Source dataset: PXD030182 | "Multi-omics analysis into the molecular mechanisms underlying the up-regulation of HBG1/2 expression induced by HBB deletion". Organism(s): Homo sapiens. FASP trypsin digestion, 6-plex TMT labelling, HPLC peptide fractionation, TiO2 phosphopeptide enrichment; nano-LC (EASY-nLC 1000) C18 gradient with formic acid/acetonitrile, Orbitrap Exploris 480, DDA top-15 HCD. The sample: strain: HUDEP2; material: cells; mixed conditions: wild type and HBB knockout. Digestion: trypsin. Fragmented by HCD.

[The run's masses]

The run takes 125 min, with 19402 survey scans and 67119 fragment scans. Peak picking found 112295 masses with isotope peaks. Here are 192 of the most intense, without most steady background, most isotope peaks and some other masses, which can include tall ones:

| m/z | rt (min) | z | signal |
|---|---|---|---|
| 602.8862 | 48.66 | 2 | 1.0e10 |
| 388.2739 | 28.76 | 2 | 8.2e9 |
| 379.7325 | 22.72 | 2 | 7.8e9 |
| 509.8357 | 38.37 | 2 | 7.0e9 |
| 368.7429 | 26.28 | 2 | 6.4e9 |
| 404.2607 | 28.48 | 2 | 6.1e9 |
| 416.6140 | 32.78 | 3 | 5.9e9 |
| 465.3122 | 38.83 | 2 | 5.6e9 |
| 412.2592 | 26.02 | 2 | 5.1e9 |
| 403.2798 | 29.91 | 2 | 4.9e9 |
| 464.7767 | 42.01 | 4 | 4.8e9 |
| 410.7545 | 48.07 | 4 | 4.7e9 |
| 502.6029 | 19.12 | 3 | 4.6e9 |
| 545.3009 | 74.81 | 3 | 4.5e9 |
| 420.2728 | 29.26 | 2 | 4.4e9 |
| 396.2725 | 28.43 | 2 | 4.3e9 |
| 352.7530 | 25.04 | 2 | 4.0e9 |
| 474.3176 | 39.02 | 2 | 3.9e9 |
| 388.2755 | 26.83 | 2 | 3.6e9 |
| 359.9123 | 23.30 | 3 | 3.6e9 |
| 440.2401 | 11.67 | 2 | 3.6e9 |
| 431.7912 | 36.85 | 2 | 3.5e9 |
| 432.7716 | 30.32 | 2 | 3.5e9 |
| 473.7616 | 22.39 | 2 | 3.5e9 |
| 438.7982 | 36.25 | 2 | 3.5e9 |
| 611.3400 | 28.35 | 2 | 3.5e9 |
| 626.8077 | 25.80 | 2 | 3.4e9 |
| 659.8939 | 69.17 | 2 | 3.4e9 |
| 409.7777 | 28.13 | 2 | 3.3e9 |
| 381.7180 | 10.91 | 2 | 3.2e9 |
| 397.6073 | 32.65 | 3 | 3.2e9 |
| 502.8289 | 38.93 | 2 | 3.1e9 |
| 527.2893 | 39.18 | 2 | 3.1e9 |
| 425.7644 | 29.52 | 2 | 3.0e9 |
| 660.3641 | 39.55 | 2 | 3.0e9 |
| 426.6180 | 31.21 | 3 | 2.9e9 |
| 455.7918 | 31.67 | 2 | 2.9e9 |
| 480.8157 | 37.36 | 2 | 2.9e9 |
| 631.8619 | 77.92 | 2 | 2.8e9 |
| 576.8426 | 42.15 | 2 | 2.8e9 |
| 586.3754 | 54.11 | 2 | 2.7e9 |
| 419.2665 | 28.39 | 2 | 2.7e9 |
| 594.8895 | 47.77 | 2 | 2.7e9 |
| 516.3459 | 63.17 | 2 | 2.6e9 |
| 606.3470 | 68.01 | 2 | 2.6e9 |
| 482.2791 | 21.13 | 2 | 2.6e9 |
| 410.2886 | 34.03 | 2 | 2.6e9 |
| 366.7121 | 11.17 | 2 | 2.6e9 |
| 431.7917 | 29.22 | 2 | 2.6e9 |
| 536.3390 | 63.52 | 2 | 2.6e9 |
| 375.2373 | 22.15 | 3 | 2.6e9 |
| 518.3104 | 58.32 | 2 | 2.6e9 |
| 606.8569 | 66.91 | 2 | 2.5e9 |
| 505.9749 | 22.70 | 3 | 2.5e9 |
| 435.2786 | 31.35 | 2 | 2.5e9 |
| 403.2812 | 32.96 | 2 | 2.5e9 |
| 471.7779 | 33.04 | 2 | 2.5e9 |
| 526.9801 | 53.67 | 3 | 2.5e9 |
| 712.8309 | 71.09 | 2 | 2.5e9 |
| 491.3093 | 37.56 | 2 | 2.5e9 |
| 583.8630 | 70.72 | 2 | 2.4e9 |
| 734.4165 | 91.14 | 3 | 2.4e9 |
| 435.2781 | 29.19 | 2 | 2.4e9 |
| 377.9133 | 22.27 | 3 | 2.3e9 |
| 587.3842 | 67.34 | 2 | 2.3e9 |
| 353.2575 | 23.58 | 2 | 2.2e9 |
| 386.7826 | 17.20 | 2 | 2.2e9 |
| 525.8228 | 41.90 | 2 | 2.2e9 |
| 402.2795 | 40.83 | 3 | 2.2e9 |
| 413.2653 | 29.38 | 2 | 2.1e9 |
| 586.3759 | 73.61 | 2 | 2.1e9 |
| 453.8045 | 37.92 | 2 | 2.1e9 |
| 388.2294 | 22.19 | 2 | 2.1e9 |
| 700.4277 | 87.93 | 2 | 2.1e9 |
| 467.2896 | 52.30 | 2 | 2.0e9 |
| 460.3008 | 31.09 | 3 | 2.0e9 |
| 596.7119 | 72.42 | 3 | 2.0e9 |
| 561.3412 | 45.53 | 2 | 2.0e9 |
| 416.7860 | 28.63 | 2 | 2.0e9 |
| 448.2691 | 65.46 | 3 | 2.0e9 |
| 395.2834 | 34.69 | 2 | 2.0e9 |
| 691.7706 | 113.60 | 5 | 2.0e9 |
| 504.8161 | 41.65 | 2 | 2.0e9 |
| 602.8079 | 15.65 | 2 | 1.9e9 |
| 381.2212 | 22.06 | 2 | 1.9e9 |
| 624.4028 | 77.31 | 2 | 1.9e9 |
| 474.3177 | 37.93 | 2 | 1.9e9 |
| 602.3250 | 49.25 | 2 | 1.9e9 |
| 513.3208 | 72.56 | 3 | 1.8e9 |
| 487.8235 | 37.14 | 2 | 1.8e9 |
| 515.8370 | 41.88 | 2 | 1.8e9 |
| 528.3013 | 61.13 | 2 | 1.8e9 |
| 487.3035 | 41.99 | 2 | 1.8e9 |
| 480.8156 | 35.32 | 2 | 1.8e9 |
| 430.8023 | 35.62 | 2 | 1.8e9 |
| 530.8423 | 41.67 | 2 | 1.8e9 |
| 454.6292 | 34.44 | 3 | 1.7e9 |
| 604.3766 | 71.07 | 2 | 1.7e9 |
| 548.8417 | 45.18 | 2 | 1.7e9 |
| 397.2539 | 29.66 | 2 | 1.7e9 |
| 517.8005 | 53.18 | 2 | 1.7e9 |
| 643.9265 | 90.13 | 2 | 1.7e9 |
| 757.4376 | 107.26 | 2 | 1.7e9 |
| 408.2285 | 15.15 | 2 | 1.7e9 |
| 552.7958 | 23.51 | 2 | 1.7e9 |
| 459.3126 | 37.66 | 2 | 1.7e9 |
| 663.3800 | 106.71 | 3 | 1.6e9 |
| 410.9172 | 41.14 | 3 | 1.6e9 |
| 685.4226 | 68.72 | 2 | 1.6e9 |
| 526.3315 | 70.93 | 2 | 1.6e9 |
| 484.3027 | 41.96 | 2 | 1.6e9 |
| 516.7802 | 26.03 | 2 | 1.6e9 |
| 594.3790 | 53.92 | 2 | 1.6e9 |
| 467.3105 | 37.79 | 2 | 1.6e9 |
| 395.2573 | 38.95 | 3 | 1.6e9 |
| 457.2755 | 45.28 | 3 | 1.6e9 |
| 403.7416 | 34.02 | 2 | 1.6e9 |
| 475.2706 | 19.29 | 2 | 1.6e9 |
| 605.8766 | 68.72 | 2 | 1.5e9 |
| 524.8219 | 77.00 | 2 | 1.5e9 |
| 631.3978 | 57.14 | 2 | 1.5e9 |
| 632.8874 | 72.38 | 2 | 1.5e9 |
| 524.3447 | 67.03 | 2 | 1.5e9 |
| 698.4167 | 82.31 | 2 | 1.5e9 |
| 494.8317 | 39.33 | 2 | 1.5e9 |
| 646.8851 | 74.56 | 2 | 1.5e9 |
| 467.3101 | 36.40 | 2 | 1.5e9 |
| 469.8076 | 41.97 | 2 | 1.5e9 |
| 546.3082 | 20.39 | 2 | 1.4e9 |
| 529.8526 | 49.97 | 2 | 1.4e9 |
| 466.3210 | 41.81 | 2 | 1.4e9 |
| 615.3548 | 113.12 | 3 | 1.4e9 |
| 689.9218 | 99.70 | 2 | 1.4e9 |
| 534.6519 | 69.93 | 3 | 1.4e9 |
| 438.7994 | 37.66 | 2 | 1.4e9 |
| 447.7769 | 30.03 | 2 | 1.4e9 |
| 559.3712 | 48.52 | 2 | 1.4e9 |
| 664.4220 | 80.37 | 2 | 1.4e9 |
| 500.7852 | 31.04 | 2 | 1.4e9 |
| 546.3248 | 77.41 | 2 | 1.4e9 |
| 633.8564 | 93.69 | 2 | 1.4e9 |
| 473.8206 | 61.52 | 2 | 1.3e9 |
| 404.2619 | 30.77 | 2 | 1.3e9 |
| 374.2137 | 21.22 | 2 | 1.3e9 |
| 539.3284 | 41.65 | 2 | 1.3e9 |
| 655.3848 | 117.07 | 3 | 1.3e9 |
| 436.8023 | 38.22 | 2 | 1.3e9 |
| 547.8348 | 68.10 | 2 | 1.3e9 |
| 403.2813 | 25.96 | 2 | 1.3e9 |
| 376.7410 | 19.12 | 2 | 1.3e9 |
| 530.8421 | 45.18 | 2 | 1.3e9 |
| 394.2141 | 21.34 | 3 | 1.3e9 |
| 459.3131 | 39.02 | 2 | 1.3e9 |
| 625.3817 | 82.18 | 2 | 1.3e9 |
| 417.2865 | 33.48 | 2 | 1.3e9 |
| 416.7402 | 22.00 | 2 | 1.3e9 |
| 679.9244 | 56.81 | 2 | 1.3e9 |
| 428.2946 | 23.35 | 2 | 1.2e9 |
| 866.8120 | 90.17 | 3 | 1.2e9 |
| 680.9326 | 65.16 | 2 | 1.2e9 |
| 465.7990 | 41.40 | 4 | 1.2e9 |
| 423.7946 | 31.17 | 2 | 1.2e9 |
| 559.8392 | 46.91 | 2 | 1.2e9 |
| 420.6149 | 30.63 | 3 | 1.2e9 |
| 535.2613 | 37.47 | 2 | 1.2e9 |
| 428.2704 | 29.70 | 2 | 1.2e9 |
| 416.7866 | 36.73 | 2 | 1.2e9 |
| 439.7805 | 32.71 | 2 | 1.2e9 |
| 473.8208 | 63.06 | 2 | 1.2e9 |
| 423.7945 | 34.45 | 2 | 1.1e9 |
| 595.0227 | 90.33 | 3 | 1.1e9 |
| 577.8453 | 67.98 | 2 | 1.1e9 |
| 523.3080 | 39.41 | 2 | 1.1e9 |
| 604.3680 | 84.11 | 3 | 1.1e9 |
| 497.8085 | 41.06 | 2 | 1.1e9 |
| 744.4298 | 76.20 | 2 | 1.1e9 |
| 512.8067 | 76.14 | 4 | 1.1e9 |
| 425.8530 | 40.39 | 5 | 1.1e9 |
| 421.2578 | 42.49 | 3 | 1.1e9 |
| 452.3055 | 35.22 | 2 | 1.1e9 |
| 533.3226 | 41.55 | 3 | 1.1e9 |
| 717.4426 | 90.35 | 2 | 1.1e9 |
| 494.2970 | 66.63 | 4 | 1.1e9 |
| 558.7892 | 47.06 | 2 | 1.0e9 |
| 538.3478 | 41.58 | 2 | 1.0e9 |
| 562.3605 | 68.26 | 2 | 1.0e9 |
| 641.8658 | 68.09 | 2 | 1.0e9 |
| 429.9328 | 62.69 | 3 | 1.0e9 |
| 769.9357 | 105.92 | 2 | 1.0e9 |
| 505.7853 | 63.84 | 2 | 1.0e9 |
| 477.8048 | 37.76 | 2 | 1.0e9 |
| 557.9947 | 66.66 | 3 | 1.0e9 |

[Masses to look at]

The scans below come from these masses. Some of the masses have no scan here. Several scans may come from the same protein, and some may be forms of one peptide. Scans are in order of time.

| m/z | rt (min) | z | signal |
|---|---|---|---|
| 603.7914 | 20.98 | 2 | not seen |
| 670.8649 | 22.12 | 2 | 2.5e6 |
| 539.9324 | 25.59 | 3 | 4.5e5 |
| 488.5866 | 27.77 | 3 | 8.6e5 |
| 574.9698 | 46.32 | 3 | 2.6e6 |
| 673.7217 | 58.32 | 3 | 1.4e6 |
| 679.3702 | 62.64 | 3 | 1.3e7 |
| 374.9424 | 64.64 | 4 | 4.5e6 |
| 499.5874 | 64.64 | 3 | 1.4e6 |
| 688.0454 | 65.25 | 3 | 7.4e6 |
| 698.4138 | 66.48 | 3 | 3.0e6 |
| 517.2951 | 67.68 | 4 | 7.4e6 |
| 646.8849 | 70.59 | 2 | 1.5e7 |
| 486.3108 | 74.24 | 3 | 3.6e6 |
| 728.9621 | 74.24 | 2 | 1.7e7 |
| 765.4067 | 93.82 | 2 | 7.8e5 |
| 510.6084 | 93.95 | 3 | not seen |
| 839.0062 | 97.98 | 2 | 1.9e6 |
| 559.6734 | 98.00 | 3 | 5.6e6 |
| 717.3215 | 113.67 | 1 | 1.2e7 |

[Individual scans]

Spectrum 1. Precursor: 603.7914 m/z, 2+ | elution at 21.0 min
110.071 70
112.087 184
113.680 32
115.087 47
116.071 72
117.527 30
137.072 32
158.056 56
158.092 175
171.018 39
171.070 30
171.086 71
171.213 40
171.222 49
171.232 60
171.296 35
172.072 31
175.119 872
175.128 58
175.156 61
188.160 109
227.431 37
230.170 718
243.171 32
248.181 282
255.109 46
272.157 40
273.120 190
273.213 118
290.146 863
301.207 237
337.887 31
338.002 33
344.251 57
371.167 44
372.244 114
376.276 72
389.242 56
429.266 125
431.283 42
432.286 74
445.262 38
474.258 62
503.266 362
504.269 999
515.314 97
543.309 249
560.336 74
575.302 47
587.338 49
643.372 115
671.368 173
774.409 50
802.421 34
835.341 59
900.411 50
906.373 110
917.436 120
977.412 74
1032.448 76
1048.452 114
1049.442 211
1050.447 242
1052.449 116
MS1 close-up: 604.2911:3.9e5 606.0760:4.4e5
Ion assignments: y1 +R at 175.119; y2 +D at 290.146; y7 at 835.341; y8 +A at 906.373; b1 +(tmt)-A at 301.207; b2 +A at 372.244; b3 +G at 429.266; b4 +N at 543.309; b5 +Q at 671.368; b7 +MN(deam) at 917.436; y1-NH3 at 158.092; y2-NH3 at 273.120; b7-NH3 at 900.411; a1 at 273.213; a2 at 344.251; a4 at 515.314; a5 at 643.372; GN internal at 172.072; AGNQ internal at 371.167; Imm-R-NH3 at 112.087; tag ion at 230.170
Putative peptide: (tmt)-AAGNQMN(deam)DR
Chance of being right: 99%

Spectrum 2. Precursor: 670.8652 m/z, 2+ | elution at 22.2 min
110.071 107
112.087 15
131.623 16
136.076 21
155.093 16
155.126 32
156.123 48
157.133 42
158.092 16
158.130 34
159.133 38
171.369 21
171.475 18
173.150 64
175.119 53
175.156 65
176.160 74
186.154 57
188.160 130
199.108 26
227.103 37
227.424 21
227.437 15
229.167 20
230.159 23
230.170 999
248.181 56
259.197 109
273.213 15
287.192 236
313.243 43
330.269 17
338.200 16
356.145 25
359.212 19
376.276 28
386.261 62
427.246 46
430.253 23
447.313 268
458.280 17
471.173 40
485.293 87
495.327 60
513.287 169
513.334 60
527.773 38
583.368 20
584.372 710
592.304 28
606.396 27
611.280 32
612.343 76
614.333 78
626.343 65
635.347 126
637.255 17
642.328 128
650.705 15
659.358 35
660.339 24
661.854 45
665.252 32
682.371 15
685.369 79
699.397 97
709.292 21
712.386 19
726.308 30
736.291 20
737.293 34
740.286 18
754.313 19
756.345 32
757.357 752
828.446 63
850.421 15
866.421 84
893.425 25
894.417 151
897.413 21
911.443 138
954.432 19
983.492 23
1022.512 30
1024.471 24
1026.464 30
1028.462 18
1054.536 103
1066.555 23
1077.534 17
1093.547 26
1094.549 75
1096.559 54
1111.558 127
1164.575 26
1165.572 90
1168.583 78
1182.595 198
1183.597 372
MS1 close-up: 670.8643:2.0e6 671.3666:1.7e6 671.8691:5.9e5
Ion assignments: y2 +K(tmt)A at 447.313; y3 +H at 584.372; y4 +D at 699.397; y5 +E at 828.446; y7 +PE at 1054.536; y7++ at 527.773; b1 +(tmt)-G at 287.192; b3 +PE at 513.287; b4 +E at 642.328; b5 +D at 757.357; b6 +H at 894.417; b7++ +K(tmt) at 626.343; y4-NH3 at 682.371; a1 at 259.197; a3 at 485.293; a4 at 614.333; a6 at 866.421; p-H2O++ at 661.854; PEE internal at 356.145; PEED internal at 471.173; Imm-H at 110.071; tag ion at 230.170
Putative peptide: (tmt)-GPEEDHK(tmt)A
Chance of being right: 99%

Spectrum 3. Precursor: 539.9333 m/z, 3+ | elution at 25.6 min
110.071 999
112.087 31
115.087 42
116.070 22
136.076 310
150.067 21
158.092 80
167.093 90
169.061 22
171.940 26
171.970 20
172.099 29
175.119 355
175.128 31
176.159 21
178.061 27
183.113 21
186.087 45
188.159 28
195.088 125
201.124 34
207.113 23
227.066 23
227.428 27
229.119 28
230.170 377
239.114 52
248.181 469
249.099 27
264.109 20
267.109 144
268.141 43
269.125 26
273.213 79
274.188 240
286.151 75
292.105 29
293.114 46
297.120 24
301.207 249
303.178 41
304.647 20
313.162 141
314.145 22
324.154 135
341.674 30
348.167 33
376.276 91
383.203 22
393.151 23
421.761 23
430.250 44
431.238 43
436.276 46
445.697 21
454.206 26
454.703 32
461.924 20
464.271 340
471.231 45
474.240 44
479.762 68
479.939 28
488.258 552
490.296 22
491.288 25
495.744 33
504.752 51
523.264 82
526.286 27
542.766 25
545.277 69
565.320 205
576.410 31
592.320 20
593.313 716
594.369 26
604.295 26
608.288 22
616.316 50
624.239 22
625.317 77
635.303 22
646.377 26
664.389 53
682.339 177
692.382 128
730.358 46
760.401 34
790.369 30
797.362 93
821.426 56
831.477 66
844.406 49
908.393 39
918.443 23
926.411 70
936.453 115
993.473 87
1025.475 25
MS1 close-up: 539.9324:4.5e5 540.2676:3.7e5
Ion assignments: y1 +R at 175.119; y2 +Q at 303.178; y3 +Q at 431.238; y4 +G at 488.258; y5 +H at 625.317; y5++ at 313.162; y6 +G at 682.339; y6++ at 341.674; y7 +D at 797.362; y8 +E at 926.411; y9 +V at 1025.475; b1 +(tmt)-A at 301.207; b2 +Y at 464.271; b3 +E at 593.313; b4 +V at 692.382; b5 +E at 821.426; b6 +D at 936.453; b7 +G at 993.473; y1-NH3 at 158.092; y2-NH3 at 286.151; y4-NH3 at 471.231; y5-NH3 at 608.288; y5-NH3++ at 304.647; y8-H2O at 908.393; y8-H2O++ at 454.703; b6-H2O at 918.443; a1 at 273.213; a2 at 436.276; a3 at 565.320; a4 at 664.389; GH-CO internal at 167.093; GQ internal at 186.087; GH internal at 195.088; EV-CO internal at 201.124; EV internal at 229.119; YE internal at 293.114; GQQ internal at 314.145; Imm-H at 110.071; Imm-R-NH3 at 112.087; Imm-Y at 136.076; tag ion at 230.170
Putative peptide: (tmt)-AYEVEDGHGQQR
Chance of being right: 99%

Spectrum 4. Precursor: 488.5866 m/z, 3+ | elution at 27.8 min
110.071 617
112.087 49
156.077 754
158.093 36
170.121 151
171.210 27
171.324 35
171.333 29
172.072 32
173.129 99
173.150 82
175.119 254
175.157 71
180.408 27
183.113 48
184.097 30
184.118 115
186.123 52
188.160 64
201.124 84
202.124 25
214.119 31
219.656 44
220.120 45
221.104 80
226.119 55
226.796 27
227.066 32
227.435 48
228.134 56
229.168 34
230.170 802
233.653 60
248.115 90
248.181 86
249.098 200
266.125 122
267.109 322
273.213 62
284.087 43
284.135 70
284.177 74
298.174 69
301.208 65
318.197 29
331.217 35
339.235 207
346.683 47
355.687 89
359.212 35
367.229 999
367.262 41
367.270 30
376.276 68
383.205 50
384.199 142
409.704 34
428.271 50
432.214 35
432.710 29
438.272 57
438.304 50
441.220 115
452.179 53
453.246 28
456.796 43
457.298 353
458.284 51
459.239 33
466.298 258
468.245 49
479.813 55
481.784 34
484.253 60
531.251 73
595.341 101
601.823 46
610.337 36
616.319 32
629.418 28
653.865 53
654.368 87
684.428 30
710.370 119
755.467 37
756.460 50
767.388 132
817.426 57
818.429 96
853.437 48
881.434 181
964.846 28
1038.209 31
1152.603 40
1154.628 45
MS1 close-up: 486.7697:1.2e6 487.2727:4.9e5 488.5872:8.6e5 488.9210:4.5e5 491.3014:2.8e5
Ion assignments: y1 +H at 156.077; y2 +Q at 284.135; y3 +V at 383.205; y4 +T at 484.253; b1 +(tmt)-H at 367.229; b1++ at 184.118; b2 +V at 466.298; b2++ at 233.653; b3 +E at 595.341; b3++ at 298.174; b4 +D at 710.370; b4++ at 355.687; b5 +G at 767.388; b5++ at 384.199; b6 +N at 881.434; b6++ at 441.220; y2-H2O at 266.125; y2-NH3 at 267.109; b4-H2O++ at 346.683; b6-H2O++ at 432.214; b6-NH3++ at 432.710; a1 at 339.235; a2 at 438.304; a6 at 853.437; GN internal at 172.072; VT-CO internal at 173.129; VT-H2O internal at 183.113; NV-CO internal at 186.123; VT internal at 201.124; NV internal at 214.119; VQ internal at 228.134; Imm-H at 110.071; tag ion at 230.170
Putative peptide: (tmt)-HVEDGNVTVQH
Chance of being right: 99%

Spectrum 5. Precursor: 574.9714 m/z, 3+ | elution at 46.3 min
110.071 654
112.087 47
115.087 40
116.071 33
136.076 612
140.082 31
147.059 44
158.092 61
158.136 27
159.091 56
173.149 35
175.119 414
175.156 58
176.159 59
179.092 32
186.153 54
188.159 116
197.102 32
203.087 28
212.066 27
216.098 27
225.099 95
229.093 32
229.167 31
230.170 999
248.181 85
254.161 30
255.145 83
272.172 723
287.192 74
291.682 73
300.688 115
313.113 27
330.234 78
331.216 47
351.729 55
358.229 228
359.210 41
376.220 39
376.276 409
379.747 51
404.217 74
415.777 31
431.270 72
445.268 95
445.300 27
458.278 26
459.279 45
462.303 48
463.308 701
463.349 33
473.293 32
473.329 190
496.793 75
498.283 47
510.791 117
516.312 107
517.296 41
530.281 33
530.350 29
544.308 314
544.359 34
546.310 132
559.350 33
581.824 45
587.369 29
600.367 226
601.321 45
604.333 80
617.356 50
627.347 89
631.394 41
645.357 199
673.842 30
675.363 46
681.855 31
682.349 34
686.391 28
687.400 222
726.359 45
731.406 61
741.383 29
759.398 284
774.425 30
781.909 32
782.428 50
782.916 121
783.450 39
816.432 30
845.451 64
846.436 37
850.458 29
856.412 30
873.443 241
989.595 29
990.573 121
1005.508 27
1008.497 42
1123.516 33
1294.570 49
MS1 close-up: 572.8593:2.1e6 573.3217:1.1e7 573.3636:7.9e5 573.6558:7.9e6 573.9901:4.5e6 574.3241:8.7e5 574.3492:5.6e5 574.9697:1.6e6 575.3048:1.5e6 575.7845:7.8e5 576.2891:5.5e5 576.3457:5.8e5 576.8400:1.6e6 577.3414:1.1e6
Ion assignments: y1 +K(tmt) at 376.276; y2 +S at 463.308; y3 +H at 600.367; y3++ at 300.688; y4 +S at 687.400; y5 +Y at 850.458; b1 +(tmt)-G at 287.192; b2 +A at 358.229; b3 +W at 544.308; b4 +T at 645.357; b5 +N at 759.398; b6 +N at 873.443; y2-H2O at 445.300; y3-H2O++ at 291.682; b4-H2O at 627.347; b5-H2O at 741.383; b6-NH3 at 856.412; a2 at 330.234; a3 at 516.312; a5 at 731.406; a6 at 845.451; SH-CO internal at 197.102; TN internal at 216.098; SH internal at 225.099; NN internal at 229.093; Imm-H at 110.071; Imm-Y at 136.076; Imm-W at 159.091; tag ion at 230.170
Putative peptide: (tmt)-GAWTNNYSHSK(tmt)
Chance of being right: 99%

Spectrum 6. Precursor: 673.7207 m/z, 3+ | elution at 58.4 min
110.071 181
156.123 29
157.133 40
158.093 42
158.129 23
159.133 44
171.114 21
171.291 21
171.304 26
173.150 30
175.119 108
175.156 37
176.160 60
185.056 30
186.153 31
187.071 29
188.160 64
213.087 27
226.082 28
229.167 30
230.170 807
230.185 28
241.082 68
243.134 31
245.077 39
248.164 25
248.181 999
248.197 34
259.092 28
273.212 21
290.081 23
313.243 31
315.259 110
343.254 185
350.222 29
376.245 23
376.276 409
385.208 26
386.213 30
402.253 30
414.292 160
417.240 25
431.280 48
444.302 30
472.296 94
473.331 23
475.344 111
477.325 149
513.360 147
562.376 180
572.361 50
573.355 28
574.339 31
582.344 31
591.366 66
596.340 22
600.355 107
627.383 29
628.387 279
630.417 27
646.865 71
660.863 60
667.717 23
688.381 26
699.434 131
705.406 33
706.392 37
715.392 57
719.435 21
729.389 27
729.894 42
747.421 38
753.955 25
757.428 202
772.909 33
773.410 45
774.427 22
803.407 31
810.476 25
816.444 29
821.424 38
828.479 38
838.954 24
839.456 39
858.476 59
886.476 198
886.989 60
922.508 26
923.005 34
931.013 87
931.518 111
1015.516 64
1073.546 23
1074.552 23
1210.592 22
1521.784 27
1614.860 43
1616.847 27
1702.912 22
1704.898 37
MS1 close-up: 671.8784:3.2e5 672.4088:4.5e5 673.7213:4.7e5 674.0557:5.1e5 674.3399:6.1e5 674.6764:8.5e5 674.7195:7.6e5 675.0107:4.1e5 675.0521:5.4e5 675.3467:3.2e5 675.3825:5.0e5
Ion assignments: y1 +K(tmt) at 376.276; y5 at 828.479; y12++ at 838.954; b1 +(tmt)-L at 343.254; b2 +A at 414.292; b4 +RE at 699.434; b4++ at 350.222; b8++ at 596.340; b9++ +E at 660.863; y5-H2O at 810.476; a1 at 315.259; p-H2O+++ at 667.717; Imm-H at 110.071; tag ion at 230.170; y12++ isotope at 839.456
Putative peptide: (tmt)-LAREYTDLEVSHK(tmt)
Chance of being right: 85%

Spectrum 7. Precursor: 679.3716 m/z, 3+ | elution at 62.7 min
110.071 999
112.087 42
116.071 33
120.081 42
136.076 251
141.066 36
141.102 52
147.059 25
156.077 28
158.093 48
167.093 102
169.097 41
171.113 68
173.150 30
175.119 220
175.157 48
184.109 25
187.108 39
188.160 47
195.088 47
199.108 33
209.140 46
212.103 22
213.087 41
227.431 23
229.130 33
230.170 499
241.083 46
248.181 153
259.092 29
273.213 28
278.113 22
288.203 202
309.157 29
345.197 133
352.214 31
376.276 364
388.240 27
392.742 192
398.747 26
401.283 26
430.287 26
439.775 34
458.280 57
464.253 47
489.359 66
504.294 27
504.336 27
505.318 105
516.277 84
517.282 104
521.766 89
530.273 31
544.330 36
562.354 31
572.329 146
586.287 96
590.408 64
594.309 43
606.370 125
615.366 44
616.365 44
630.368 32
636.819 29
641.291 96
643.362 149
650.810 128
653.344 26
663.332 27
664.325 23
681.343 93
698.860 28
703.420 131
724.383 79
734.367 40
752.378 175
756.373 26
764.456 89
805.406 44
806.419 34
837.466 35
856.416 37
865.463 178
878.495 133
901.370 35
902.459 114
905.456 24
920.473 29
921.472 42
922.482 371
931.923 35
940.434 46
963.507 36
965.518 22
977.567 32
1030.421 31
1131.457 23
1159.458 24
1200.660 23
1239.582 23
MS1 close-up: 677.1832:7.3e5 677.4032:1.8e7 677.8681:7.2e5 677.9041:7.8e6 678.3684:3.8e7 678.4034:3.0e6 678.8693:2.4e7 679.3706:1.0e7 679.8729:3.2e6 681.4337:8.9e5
Ion assignments: y1 +K[+229.1629] at 376.276; y2 +I at 489.359; y3 +T at 590.408; y4 +C[+71.0371] at 764.456; y5 +N at 878.495; y6 +V at 977.567; b3 +[+229.1629]-YSN at 594.309; b4 +S at 681.343; b5 +A at 752.378; b6 +L at 865.463; b7 +G at 922.482; b8++ +H at 530.273; b4-H2O at 663.332; b5-H2O at 734.367; b7-NH3 at 905.456; b8-NH3++ at 521.766; a4 at 653.344; a5 at 724.383; a6 at 837.466; Imm-H at 110.071; Imm-Y at 136.076; tag ion at 230.170
Putative peptide: [+229.1629]-YSNSALGHVNC[+71.0371]TIK[+229.1629]
Chance of being right: 90%

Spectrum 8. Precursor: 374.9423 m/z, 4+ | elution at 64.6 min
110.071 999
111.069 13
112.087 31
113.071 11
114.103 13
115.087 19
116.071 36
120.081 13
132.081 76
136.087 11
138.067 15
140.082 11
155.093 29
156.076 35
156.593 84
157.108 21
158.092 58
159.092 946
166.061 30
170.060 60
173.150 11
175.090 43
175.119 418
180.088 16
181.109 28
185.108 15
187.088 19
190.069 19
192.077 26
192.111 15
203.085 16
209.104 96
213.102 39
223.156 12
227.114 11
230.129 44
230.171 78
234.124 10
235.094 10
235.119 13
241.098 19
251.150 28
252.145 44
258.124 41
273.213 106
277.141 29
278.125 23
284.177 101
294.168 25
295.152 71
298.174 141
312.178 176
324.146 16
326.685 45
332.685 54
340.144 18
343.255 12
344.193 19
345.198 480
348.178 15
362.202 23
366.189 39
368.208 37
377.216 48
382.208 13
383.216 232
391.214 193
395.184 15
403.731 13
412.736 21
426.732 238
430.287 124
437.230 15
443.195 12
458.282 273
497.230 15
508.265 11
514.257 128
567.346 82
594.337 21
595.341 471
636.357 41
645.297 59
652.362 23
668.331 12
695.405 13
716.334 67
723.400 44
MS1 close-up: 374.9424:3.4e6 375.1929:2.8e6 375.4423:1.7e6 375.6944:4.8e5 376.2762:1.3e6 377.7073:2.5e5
Ion assignments: y1 +R at 175.119; y2 +H at 312.178; y2++ at 156.593; y3 +A at 383.216; y3++ at 192.111; y4 +M at 514.257; y5 +M at 645.297; y6 +A at 716.334; b1 +(tmt)-D at 345.198; b2 +L at 458.282; b3 +H at 595.341; b3++ at 298.174; b4++ +W at 391.214; b5++ +A at 426.732; y1-H2O at 157.108; y1-NH3 at 158.092; y2-H2O at 294.168; y2-NH3 at 295.152; y3-NH3 at 366.189; y4-NH3 at 497.230; y7-NH3++ at 443.195; b4-H2O++ at 382.208; a2 at 430.287; a3 at 567.346; AM-CO internal at 175.090; AH-CO internal at 181.109; AM internal at 203.085; AH internal at 209.104; LH-CO internal at 223.156; WA-CO internal at 230.129; LH internal at 251.150; WA internal at 258.124; HW internal at 324.146; MAH internal at 340.144; HWA internal at 395.184; LHW internal at 437.230; LHWA internal at 508.265; Imm-H at 110.071; Imm-R-NH3 at 112.087; Imm-W at 159.092; tag ion at 230.171
Putative peptide: (tmt)-DLHWAMMAHR
Chance of being right: 99%

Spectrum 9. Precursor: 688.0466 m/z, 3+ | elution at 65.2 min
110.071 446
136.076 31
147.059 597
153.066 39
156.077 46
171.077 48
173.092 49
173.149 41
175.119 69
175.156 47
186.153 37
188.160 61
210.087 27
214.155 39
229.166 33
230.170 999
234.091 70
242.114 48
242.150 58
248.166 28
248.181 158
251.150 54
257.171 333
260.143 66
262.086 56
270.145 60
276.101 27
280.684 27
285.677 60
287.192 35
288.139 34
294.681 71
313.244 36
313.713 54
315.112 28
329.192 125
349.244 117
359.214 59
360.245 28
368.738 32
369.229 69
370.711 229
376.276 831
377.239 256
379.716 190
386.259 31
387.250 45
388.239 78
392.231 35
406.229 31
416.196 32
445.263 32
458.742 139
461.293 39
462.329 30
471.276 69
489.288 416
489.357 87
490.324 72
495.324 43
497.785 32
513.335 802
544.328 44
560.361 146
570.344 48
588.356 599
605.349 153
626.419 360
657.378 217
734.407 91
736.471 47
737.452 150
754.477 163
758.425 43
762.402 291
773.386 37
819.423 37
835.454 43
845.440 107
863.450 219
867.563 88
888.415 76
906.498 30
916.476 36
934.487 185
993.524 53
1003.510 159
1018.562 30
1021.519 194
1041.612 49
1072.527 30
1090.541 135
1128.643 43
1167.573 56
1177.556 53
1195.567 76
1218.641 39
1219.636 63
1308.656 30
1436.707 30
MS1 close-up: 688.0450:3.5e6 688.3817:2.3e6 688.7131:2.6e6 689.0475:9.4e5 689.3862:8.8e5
Ion assignments: y1 +K[+229.1629] at 376.276; y2 +H at 513.335; y2++ at 257.171; y3 +L at 626.419; y3++ at 313.713; y4 +Q at 754.477; y5 +L at 867.563; y6 +C[+71.0371] at 1041.612; y7 +S at 1128.643; b1 +[+229.1629]-G at 287.192; b2 +T at 388.239; b3 +T at 489.288; b4 +V at 588.356; b5 +C[+71.0371] at 762.402; b6 +T at 863.450; b7 +A at 934.487; b8 +S at 1021.519; b9 +C[+71.0371] at 1195.567; b10 +L at 1308.656; b11 +Q at 1436.707; y2-H2O at 495.324; y4-H2O at 736.471; y4-NH3 at 737.452; y4-NH3++ at 369.229; b3-H2O at 471.276; b4-H2O at 570.344; b6-H2O at 845.440; b7-H2O at 916.476; b8-H2O at 1003.510; b9-H2O at 1177.556; a2 at 360.245; a3 at 461.293; a4 at 560.361; a5 at 734.407; a6 at 835.454; a7 at 906.498; a8 at 993.524; a9 at 1167.573; TA internal at 173.092; LQ-CO internal at 214.155; SC[+71.0371]-CO internal at 234.091; LQ internal at 242.150; LH internal at 251.150; C[+71.0371]L-CO internal at 260.143; SC[+71.0371] internal at 262.086; C[+71.0371]T internal at 276.101; C[+71.0371]L internal at 288.139; C[+71.0371]LQ internal at 416.196; Imm-H at 110.071; tag ion at 230.170
Putative peptide: [+229.1629]-GTTVC[+71.0371]TASC[+71.0371]LQLHK[+229.1629]
Chance of being right: 90%

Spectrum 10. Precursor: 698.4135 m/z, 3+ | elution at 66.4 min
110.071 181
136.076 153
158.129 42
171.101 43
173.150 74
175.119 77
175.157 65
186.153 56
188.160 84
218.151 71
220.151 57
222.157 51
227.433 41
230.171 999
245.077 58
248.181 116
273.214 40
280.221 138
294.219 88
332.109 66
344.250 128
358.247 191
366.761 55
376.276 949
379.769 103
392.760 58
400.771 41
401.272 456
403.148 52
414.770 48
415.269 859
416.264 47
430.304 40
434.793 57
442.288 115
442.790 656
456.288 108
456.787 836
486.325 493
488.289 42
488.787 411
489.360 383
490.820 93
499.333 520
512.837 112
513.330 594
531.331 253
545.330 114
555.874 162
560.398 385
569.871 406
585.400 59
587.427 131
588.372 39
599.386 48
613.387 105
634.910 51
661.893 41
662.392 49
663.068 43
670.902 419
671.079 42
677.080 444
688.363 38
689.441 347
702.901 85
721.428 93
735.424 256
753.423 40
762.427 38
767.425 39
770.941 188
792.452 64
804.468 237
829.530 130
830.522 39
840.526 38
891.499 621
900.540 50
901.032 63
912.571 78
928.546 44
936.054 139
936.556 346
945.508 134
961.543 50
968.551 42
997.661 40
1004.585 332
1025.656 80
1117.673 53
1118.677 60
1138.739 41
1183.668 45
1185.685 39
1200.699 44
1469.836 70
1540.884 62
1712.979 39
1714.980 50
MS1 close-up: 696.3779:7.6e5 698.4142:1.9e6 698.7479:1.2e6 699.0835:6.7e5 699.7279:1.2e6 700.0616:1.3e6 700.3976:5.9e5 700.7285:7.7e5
Ion assignments: y1 +K(tmt) at 376.276; y2 +I at 489.360; y3 +A at 560.398; y4 +E at 689.441; y5 +D at 804.468; y6 +S at 891.499; y7 +L at 1004.585; y8 +I at 1117.673; b1 +(tmt)-K(tmt) at 587.427; b1++ at 294.219; b2++ +Q at 358.247; b3 +N at 829.530; b3++ at 415.269; b4++ +M(ox) at 488.787; b5++ +I at 545.330; b8++ +LSD at 702.901; b9++ +E at 767.425; y9-CH4SO at 1200.699; b4-CH4SO at 912.571; b5-CH4SO at 1025.656; b6-CH4SO at 1138.739; b9-CH4SO at 1469.836; b10-CH4SO at 1540.884; p-CH4SO+++ at 677.080; SDE internal at 332.109; SDEA internal at 403.148; tag ion at 230.171; y8 isotope at 1118.677
Putative peptide: (tmt)-K(tmt)QNM(ox)ILSDEAIK(tmt)
Chance of being right: 99%

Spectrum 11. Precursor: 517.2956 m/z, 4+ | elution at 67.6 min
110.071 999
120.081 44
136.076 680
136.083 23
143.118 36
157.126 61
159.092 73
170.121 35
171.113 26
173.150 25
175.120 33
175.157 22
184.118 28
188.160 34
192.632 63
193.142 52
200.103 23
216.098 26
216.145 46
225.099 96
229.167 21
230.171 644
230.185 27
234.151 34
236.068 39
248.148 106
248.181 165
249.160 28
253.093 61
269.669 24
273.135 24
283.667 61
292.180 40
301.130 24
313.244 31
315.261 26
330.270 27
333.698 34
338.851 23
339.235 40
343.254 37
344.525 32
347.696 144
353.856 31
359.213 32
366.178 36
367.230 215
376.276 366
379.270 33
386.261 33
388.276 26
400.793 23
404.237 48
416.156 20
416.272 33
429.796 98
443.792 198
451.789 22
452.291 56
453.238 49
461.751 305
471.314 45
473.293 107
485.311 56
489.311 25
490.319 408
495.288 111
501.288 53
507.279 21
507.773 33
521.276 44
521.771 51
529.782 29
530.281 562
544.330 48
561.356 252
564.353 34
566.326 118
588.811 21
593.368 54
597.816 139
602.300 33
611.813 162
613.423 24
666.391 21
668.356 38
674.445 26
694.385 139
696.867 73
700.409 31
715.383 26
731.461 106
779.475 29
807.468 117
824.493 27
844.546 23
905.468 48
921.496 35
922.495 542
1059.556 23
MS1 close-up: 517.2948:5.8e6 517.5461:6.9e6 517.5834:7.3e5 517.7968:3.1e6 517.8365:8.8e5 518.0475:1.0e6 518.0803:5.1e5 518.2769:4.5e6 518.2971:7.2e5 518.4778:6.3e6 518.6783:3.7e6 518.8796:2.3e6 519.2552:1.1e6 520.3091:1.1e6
Ion assignments: y1 +K(tmt) at 376.276; y2 +N at 490.319; y3 +A at 561.356; y4 +L at 674.445; y5 +G at 731.461; y6 +L at 844.546; b1 +(tmt)-H at 367.230; b1++ at 184.118; b2 +Q at 495.288; b2++ at 248.148; b3 +A at 566.326; b3++ at 283.667; b4 +Q at 694.385; b4++ at 347.696; b5 +I at 807.468; b5++ at 404.237; b6 +D at 922.495; b6++ at 461.751; b7 +H at 1059.556; b7++ at 530.281; b7+++ at 353.856; b8++ +Y at 611.813; b9++ +L at 668.356; b10++ +G at 696.867; y2-NH3 at 473.293; y3-NH3 at 544.330; b6-NH3 at 905.468; b6-NH3++ at 453.238; b7-H2O++ at 521.276; b7-NH3++ at 521.771; a1 at 339.235; a4 at 666.391; a5 at 779.475; LG-CO internal at 143.118; LG internal at 171.113; QA internal at 200.103; DH-CO internal at 225.099; DH internal at 253.093; HY-CO internal at 273.135; HY internal at 301.130; IDH internal at 366.178; DHY internal at 416.156; Imm-H at 110.071; Imm-Y at 136.076; tag ion at 230.171
Putative peptide: (tmt)-HQAQIDHYLGLANK(tmt)
Chance of being right: 99%

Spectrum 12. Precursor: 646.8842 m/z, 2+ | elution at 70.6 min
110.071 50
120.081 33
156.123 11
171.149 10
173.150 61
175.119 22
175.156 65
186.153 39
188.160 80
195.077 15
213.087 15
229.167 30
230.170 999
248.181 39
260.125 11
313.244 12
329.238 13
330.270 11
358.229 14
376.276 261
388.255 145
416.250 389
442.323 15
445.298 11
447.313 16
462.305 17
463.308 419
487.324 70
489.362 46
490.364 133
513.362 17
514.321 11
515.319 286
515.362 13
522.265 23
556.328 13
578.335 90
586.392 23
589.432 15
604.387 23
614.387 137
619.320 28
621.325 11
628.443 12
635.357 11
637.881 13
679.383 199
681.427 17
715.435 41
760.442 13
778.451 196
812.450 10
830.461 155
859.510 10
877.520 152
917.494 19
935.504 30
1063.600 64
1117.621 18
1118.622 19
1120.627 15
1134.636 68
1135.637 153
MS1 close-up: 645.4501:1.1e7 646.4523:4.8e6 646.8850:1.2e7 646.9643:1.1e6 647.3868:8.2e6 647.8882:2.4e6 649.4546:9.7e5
Ion assignments: y1 +K(tmt) at 376.276; y2 +S at 463.308; y3 +D at 578.335; y4 +T at 679.383; y5 +V at 778.451; y6 +V at 877.520; b1 +(tmt)-W at 416.250; b2 +V at 515.319; b3 +V at 614.387; b4 +T at 715.435; b5 +D at 830.461; b6 +S at 917.494; y2-H2O at 445.298; y5-H2O at 760.442; y6-H2O at 859.510; b5-H2O at 812.450; a1 at 388.255; a2 at 487.324; a3 at 586.392; p-H2O++ at 637.881; tag ion at 230.170
Putative peptide: (tmt)-WVVTDSK(tmt)
Chance of being right: 99%

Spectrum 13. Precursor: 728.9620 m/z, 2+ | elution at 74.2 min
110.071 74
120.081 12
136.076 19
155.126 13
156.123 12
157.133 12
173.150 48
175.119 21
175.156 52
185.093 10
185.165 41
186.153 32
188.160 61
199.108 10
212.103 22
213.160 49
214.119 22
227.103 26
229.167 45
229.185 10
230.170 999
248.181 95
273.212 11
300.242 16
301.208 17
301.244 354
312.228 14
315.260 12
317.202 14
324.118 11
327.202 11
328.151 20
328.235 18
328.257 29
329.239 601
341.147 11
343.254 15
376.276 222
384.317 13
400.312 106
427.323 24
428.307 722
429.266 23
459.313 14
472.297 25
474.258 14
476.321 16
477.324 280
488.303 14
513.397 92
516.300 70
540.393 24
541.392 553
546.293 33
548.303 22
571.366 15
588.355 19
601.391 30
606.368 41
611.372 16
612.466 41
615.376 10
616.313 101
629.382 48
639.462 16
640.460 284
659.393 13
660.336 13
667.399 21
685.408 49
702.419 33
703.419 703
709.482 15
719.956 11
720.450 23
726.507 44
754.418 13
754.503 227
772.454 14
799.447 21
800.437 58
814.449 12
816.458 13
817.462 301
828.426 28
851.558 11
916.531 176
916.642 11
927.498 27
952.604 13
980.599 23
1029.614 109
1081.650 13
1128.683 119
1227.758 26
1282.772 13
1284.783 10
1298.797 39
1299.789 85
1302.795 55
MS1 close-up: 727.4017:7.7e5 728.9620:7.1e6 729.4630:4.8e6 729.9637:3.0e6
Ion assignments: y1 +K(tmt) at 376.276; y2 +T at 477.324; y3 +E at 606.368; y4 +P at 703.419; y5 +N at 817.462; y6 +V at 916.531; y7 +I at 1029.614; y8 +V at 1128.683; b1 +(tmt)-V at 329.239; b2 +V at 428.307; b3 +I at 541.392; b4 +V at 640.460; b5 +N at 754.503; b6 +P at 851.558; b7 +E at 980.599; b8 +T at 1081.650; y2-H2O at 459.313; y3-H2O at 588.355; y4-H2O at 685.408; y5-H2O at 799.447; y5-NH3 at 800.437; a1 at 301.244; a2 at 400.312; a3 at 513.397; a4 at 612.466; a5 at 726.507; a7 at 952.604; p-H2O++ at 719.956; p-NH3++ at 720.450; VI-CO internal at 185.165; PE-CO internal at 199.108; NP internal at 212.103; VI internal at 213.160; VN internal at 214.119; PE internal at 227.103; VIV internal at 312.228; IVN internal at 327.202; PET internal at 328.151; NPE internal at 341.147; tag ion at 230.170
Putative peptide: (tmt)-VVIVNPETK(tmt)
Chance of being right: 99%

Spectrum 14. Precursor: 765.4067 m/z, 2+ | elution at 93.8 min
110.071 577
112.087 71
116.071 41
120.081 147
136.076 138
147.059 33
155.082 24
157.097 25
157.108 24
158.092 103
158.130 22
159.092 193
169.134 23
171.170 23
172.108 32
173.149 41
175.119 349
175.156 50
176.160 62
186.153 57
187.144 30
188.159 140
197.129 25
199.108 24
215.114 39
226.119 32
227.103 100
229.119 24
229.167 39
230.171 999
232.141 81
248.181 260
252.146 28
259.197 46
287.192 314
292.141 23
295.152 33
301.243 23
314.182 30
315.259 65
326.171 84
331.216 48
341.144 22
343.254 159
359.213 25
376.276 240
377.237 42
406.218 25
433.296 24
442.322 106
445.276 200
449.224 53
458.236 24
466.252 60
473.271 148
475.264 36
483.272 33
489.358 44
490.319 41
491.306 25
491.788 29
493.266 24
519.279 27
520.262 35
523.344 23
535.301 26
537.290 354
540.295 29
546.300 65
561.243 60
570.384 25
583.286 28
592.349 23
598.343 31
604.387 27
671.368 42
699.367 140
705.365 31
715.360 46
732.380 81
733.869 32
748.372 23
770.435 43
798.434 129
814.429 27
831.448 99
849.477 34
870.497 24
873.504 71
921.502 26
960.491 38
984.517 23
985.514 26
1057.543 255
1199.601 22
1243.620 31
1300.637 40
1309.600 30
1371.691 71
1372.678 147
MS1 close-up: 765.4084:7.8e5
Ion assignments: y1 +R at 175.119; y2 +G at 232.141; y5 +GSV at 475.264; y6 +A at 546.300; y7 +W at 732.380; y8 +V at 831.448; y9 +E at 960.491; y10 +P at 1057.543; y11 +W at 1243.620; b1 +(tmt)-G at 287.192; b2 +W at 473.271; b4 +PE at 699.367; b5 +V at 798.434; b6 +W at 984.517; b9 +AGS at 1199.601; y1-H2O at 157.108; y1-NH3 at 158.092; y2-NH3 at 215.114; y3-NH3 at 314.182; y5-NH3 at 458.236; y7-NH3 at 715.360; y8-NH3 at 814.429; a1 at 259.197; a2 at 445.276; a4 at 671.368; PEV internal at 326.171; PEVWA internal at 583.286; Imm-R-NH3 at 112.087; Imm-W at 159.092; tag ion at 230.171; b6 isotope at 985.514
Putative peptide: (tmt)-GWPEVWAGSVGR
Chance of being right: 99%

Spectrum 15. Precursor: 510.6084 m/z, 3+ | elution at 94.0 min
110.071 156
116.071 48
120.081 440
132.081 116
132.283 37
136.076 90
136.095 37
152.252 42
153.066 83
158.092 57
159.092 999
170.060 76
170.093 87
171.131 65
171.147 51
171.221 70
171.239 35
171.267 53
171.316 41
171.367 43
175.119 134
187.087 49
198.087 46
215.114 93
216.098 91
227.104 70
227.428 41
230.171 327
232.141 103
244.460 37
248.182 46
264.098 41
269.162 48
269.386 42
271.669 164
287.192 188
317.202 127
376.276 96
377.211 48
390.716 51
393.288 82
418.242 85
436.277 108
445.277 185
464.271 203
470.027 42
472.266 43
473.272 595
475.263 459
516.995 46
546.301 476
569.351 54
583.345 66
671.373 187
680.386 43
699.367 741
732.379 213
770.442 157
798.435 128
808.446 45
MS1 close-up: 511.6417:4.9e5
Same neutral mass as scan 14, at another charge and at about the same time. Recurring here: that scan's b2, b4, b5, y1, y2, y5, y6 and y7.
Ion assignments: y1 +R at 175.119; y2 +G at 232.141; y4 +SV at 418.242; y5 +G at 475.263; y6 +A at 546.301; y7 +W at 732.379; b1 +(tmt)-G at 287.192; b2 +W at 473.272; b4 +PE at 699.367; b5 +V at 798.435; y1-NH3 at 158.092; y2-NH3 at 215.114; a2 at 445.277; a4 at 671.373; a5 at 770.442; AGS-H2O internal at 198.087; AGS internal at 216.098; PE internal at 227.104; Imm-W at 159.092; tag ion at 230.171
Putative peptide: (tmt)-GWPEVWAGSVGR
Chance of being right: 99%

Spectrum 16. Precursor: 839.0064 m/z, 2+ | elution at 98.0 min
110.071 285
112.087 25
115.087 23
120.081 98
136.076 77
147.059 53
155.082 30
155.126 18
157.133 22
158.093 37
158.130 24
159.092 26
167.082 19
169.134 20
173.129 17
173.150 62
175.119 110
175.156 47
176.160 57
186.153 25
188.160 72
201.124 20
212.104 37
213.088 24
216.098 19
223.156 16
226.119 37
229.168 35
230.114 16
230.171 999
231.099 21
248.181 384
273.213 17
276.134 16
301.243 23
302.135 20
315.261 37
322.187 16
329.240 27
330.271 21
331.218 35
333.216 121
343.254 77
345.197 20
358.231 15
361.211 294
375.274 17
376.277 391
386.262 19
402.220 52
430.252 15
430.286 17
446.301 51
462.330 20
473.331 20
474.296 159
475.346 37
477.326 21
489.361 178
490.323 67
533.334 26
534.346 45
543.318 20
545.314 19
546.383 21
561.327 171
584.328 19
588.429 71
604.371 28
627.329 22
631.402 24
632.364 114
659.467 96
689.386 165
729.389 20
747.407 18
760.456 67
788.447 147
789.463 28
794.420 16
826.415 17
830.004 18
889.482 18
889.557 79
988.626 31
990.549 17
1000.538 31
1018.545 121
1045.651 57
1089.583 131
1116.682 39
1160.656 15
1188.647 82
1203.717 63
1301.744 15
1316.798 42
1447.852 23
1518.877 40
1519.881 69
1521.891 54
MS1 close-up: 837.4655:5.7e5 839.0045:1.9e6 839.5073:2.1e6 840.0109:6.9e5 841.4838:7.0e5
Ion assignments: y1 +K(tmt) at 376.277; y2 +L at 489.361; y3 +V at 588.429; y4 +A at 659.467; y6 +TE at 889.557; y7 +V at 988.626; y8 +G at 1045.651; y9 +A at 1116.682; y10 +S at 1203.717; y11 +L at 1316.798; b1 +(tmt)-M at 361.211; b2 +L at 474.296; b3 +S at 561.327; b4 +A at 632.364; b5 +G at 689.386; b8 +VTE at 1018.545; b9 +A at 1089.583; b10 +V at 1188.647; b11 +L at 1301.744; b3-H2O at 543.318; b8-H2O at 1000.538; a1 at 333.216; a2 at 446.301; a3 at 533.334; a4 at 604.371; a8 at 990.549; a10 at 1160.656; p-H2O++ at 830.004; LS-CO internal at 173.129; LS internal at 201.124; TE-H2O internal at 213.088; SAG internal at 216.098; TE internal at 231.099; TEA internal at 302.135; tag ion at 230.171
Putative peptide: (tmt)-MLSAGVTEAVLK(tmt)
Chance of being right: 99%

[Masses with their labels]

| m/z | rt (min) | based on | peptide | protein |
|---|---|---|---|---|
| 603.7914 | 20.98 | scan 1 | (tmt)-AAGNQMN(deam)DR | MIA3 |
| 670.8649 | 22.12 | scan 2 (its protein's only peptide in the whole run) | (tmt)-GPEEDHK(tmt)A | UQCC2 (rests on one peptide) |
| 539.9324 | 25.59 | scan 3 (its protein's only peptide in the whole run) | (tmt)-AYEVEDGHGQQR | ADCY7 (rests on one peptide) |
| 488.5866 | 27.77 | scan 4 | (tmt)-HVEDGNVTVQH | RAP1GDS1 |
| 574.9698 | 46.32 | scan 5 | (tmt)-GAWTNNYSHSK(tmt) | PIGA |
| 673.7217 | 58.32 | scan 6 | (tmt)-LAREYTDLEVSHK(tmt) | RTN4 |
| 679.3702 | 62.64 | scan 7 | [+229.1629]-YSNSALGHVNC[+71.0371]TIK[+229.1629] | RTN4 |
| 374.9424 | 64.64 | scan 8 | (tmt)-DLHWAMMAHR | DIP2B |
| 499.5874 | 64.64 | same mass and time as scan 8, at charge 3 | (tmt)-DLHWAMMAHR | DIP2B |
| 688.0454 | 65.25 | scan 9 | [+229.1629]-GTTVC[+71.0371]TASC[+71.0371]LQLHK[+229.1629] | DIP2B |
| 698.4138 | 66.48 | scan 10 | (tmt)-K(tmt)QNM(ox)ILSDEAIK(tmt) | MIA3 |
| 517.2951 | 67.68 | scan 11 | (tmt)-HQAQIDHYLGLANK(tmt) | RTN4 |
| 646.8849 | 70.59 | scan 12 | (tmt)-WVVTDSK(tmt) | DIP2B |
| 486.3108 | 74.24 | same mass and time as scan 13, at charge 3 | (tmt)-VVIVNPETK(tmt) | DIP2B |
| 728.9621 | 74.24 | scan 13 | (tmt)-VVIVNPETK(tmt) | DIP2B |
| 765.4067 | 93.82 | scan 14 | (tmt)-GWPEVWAGSVGR | MIA3 |
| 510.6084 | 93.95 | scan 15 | (tmt)-GWPEVWAGSVGR | MIA3 |
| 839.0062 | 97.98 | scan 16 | (tmt)-MLSAGVTEAVLK(tmt) | RAP1GDS1 |
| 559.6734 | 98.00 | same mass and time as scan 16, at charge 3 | (tmt)-MLSAGVTEAVLK(tmt) | RAP1GDS1 |
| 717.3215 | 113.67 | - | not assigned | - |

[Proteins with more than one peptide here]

- Scans 1, 10, 14 and 15: 3 peptides of Transport and Golgi organization protein 1 homolog (MIA3, Q5JRA6). These scans cover residues 81-92, 562-570 and 1253-1264 of its 1907 residues.
- Scans 4 and 16: 2 peptides of Rap1 GTPase-GDP dissociation stimulator 1 (RAP1GDS1, P52306). These scans cover residues 369-379 and 398-409 of its 607 residues.
- Scans 6, 7 and 11: 3 peptides of Reticulon-4 (RTN4, Q9NQC3). These scans cover residues 885-897, 1091-1104 and 1158-1171 of its 1192 residues.
- Scans 8, 9, 12 and 13: 4 peptides of Disco-interacting protein 2 homolog B (DIP2B, Q9P265). These scans cover residues 487-493, 614-623, 1015-1028 and 1374-1382 of its 1576 residues.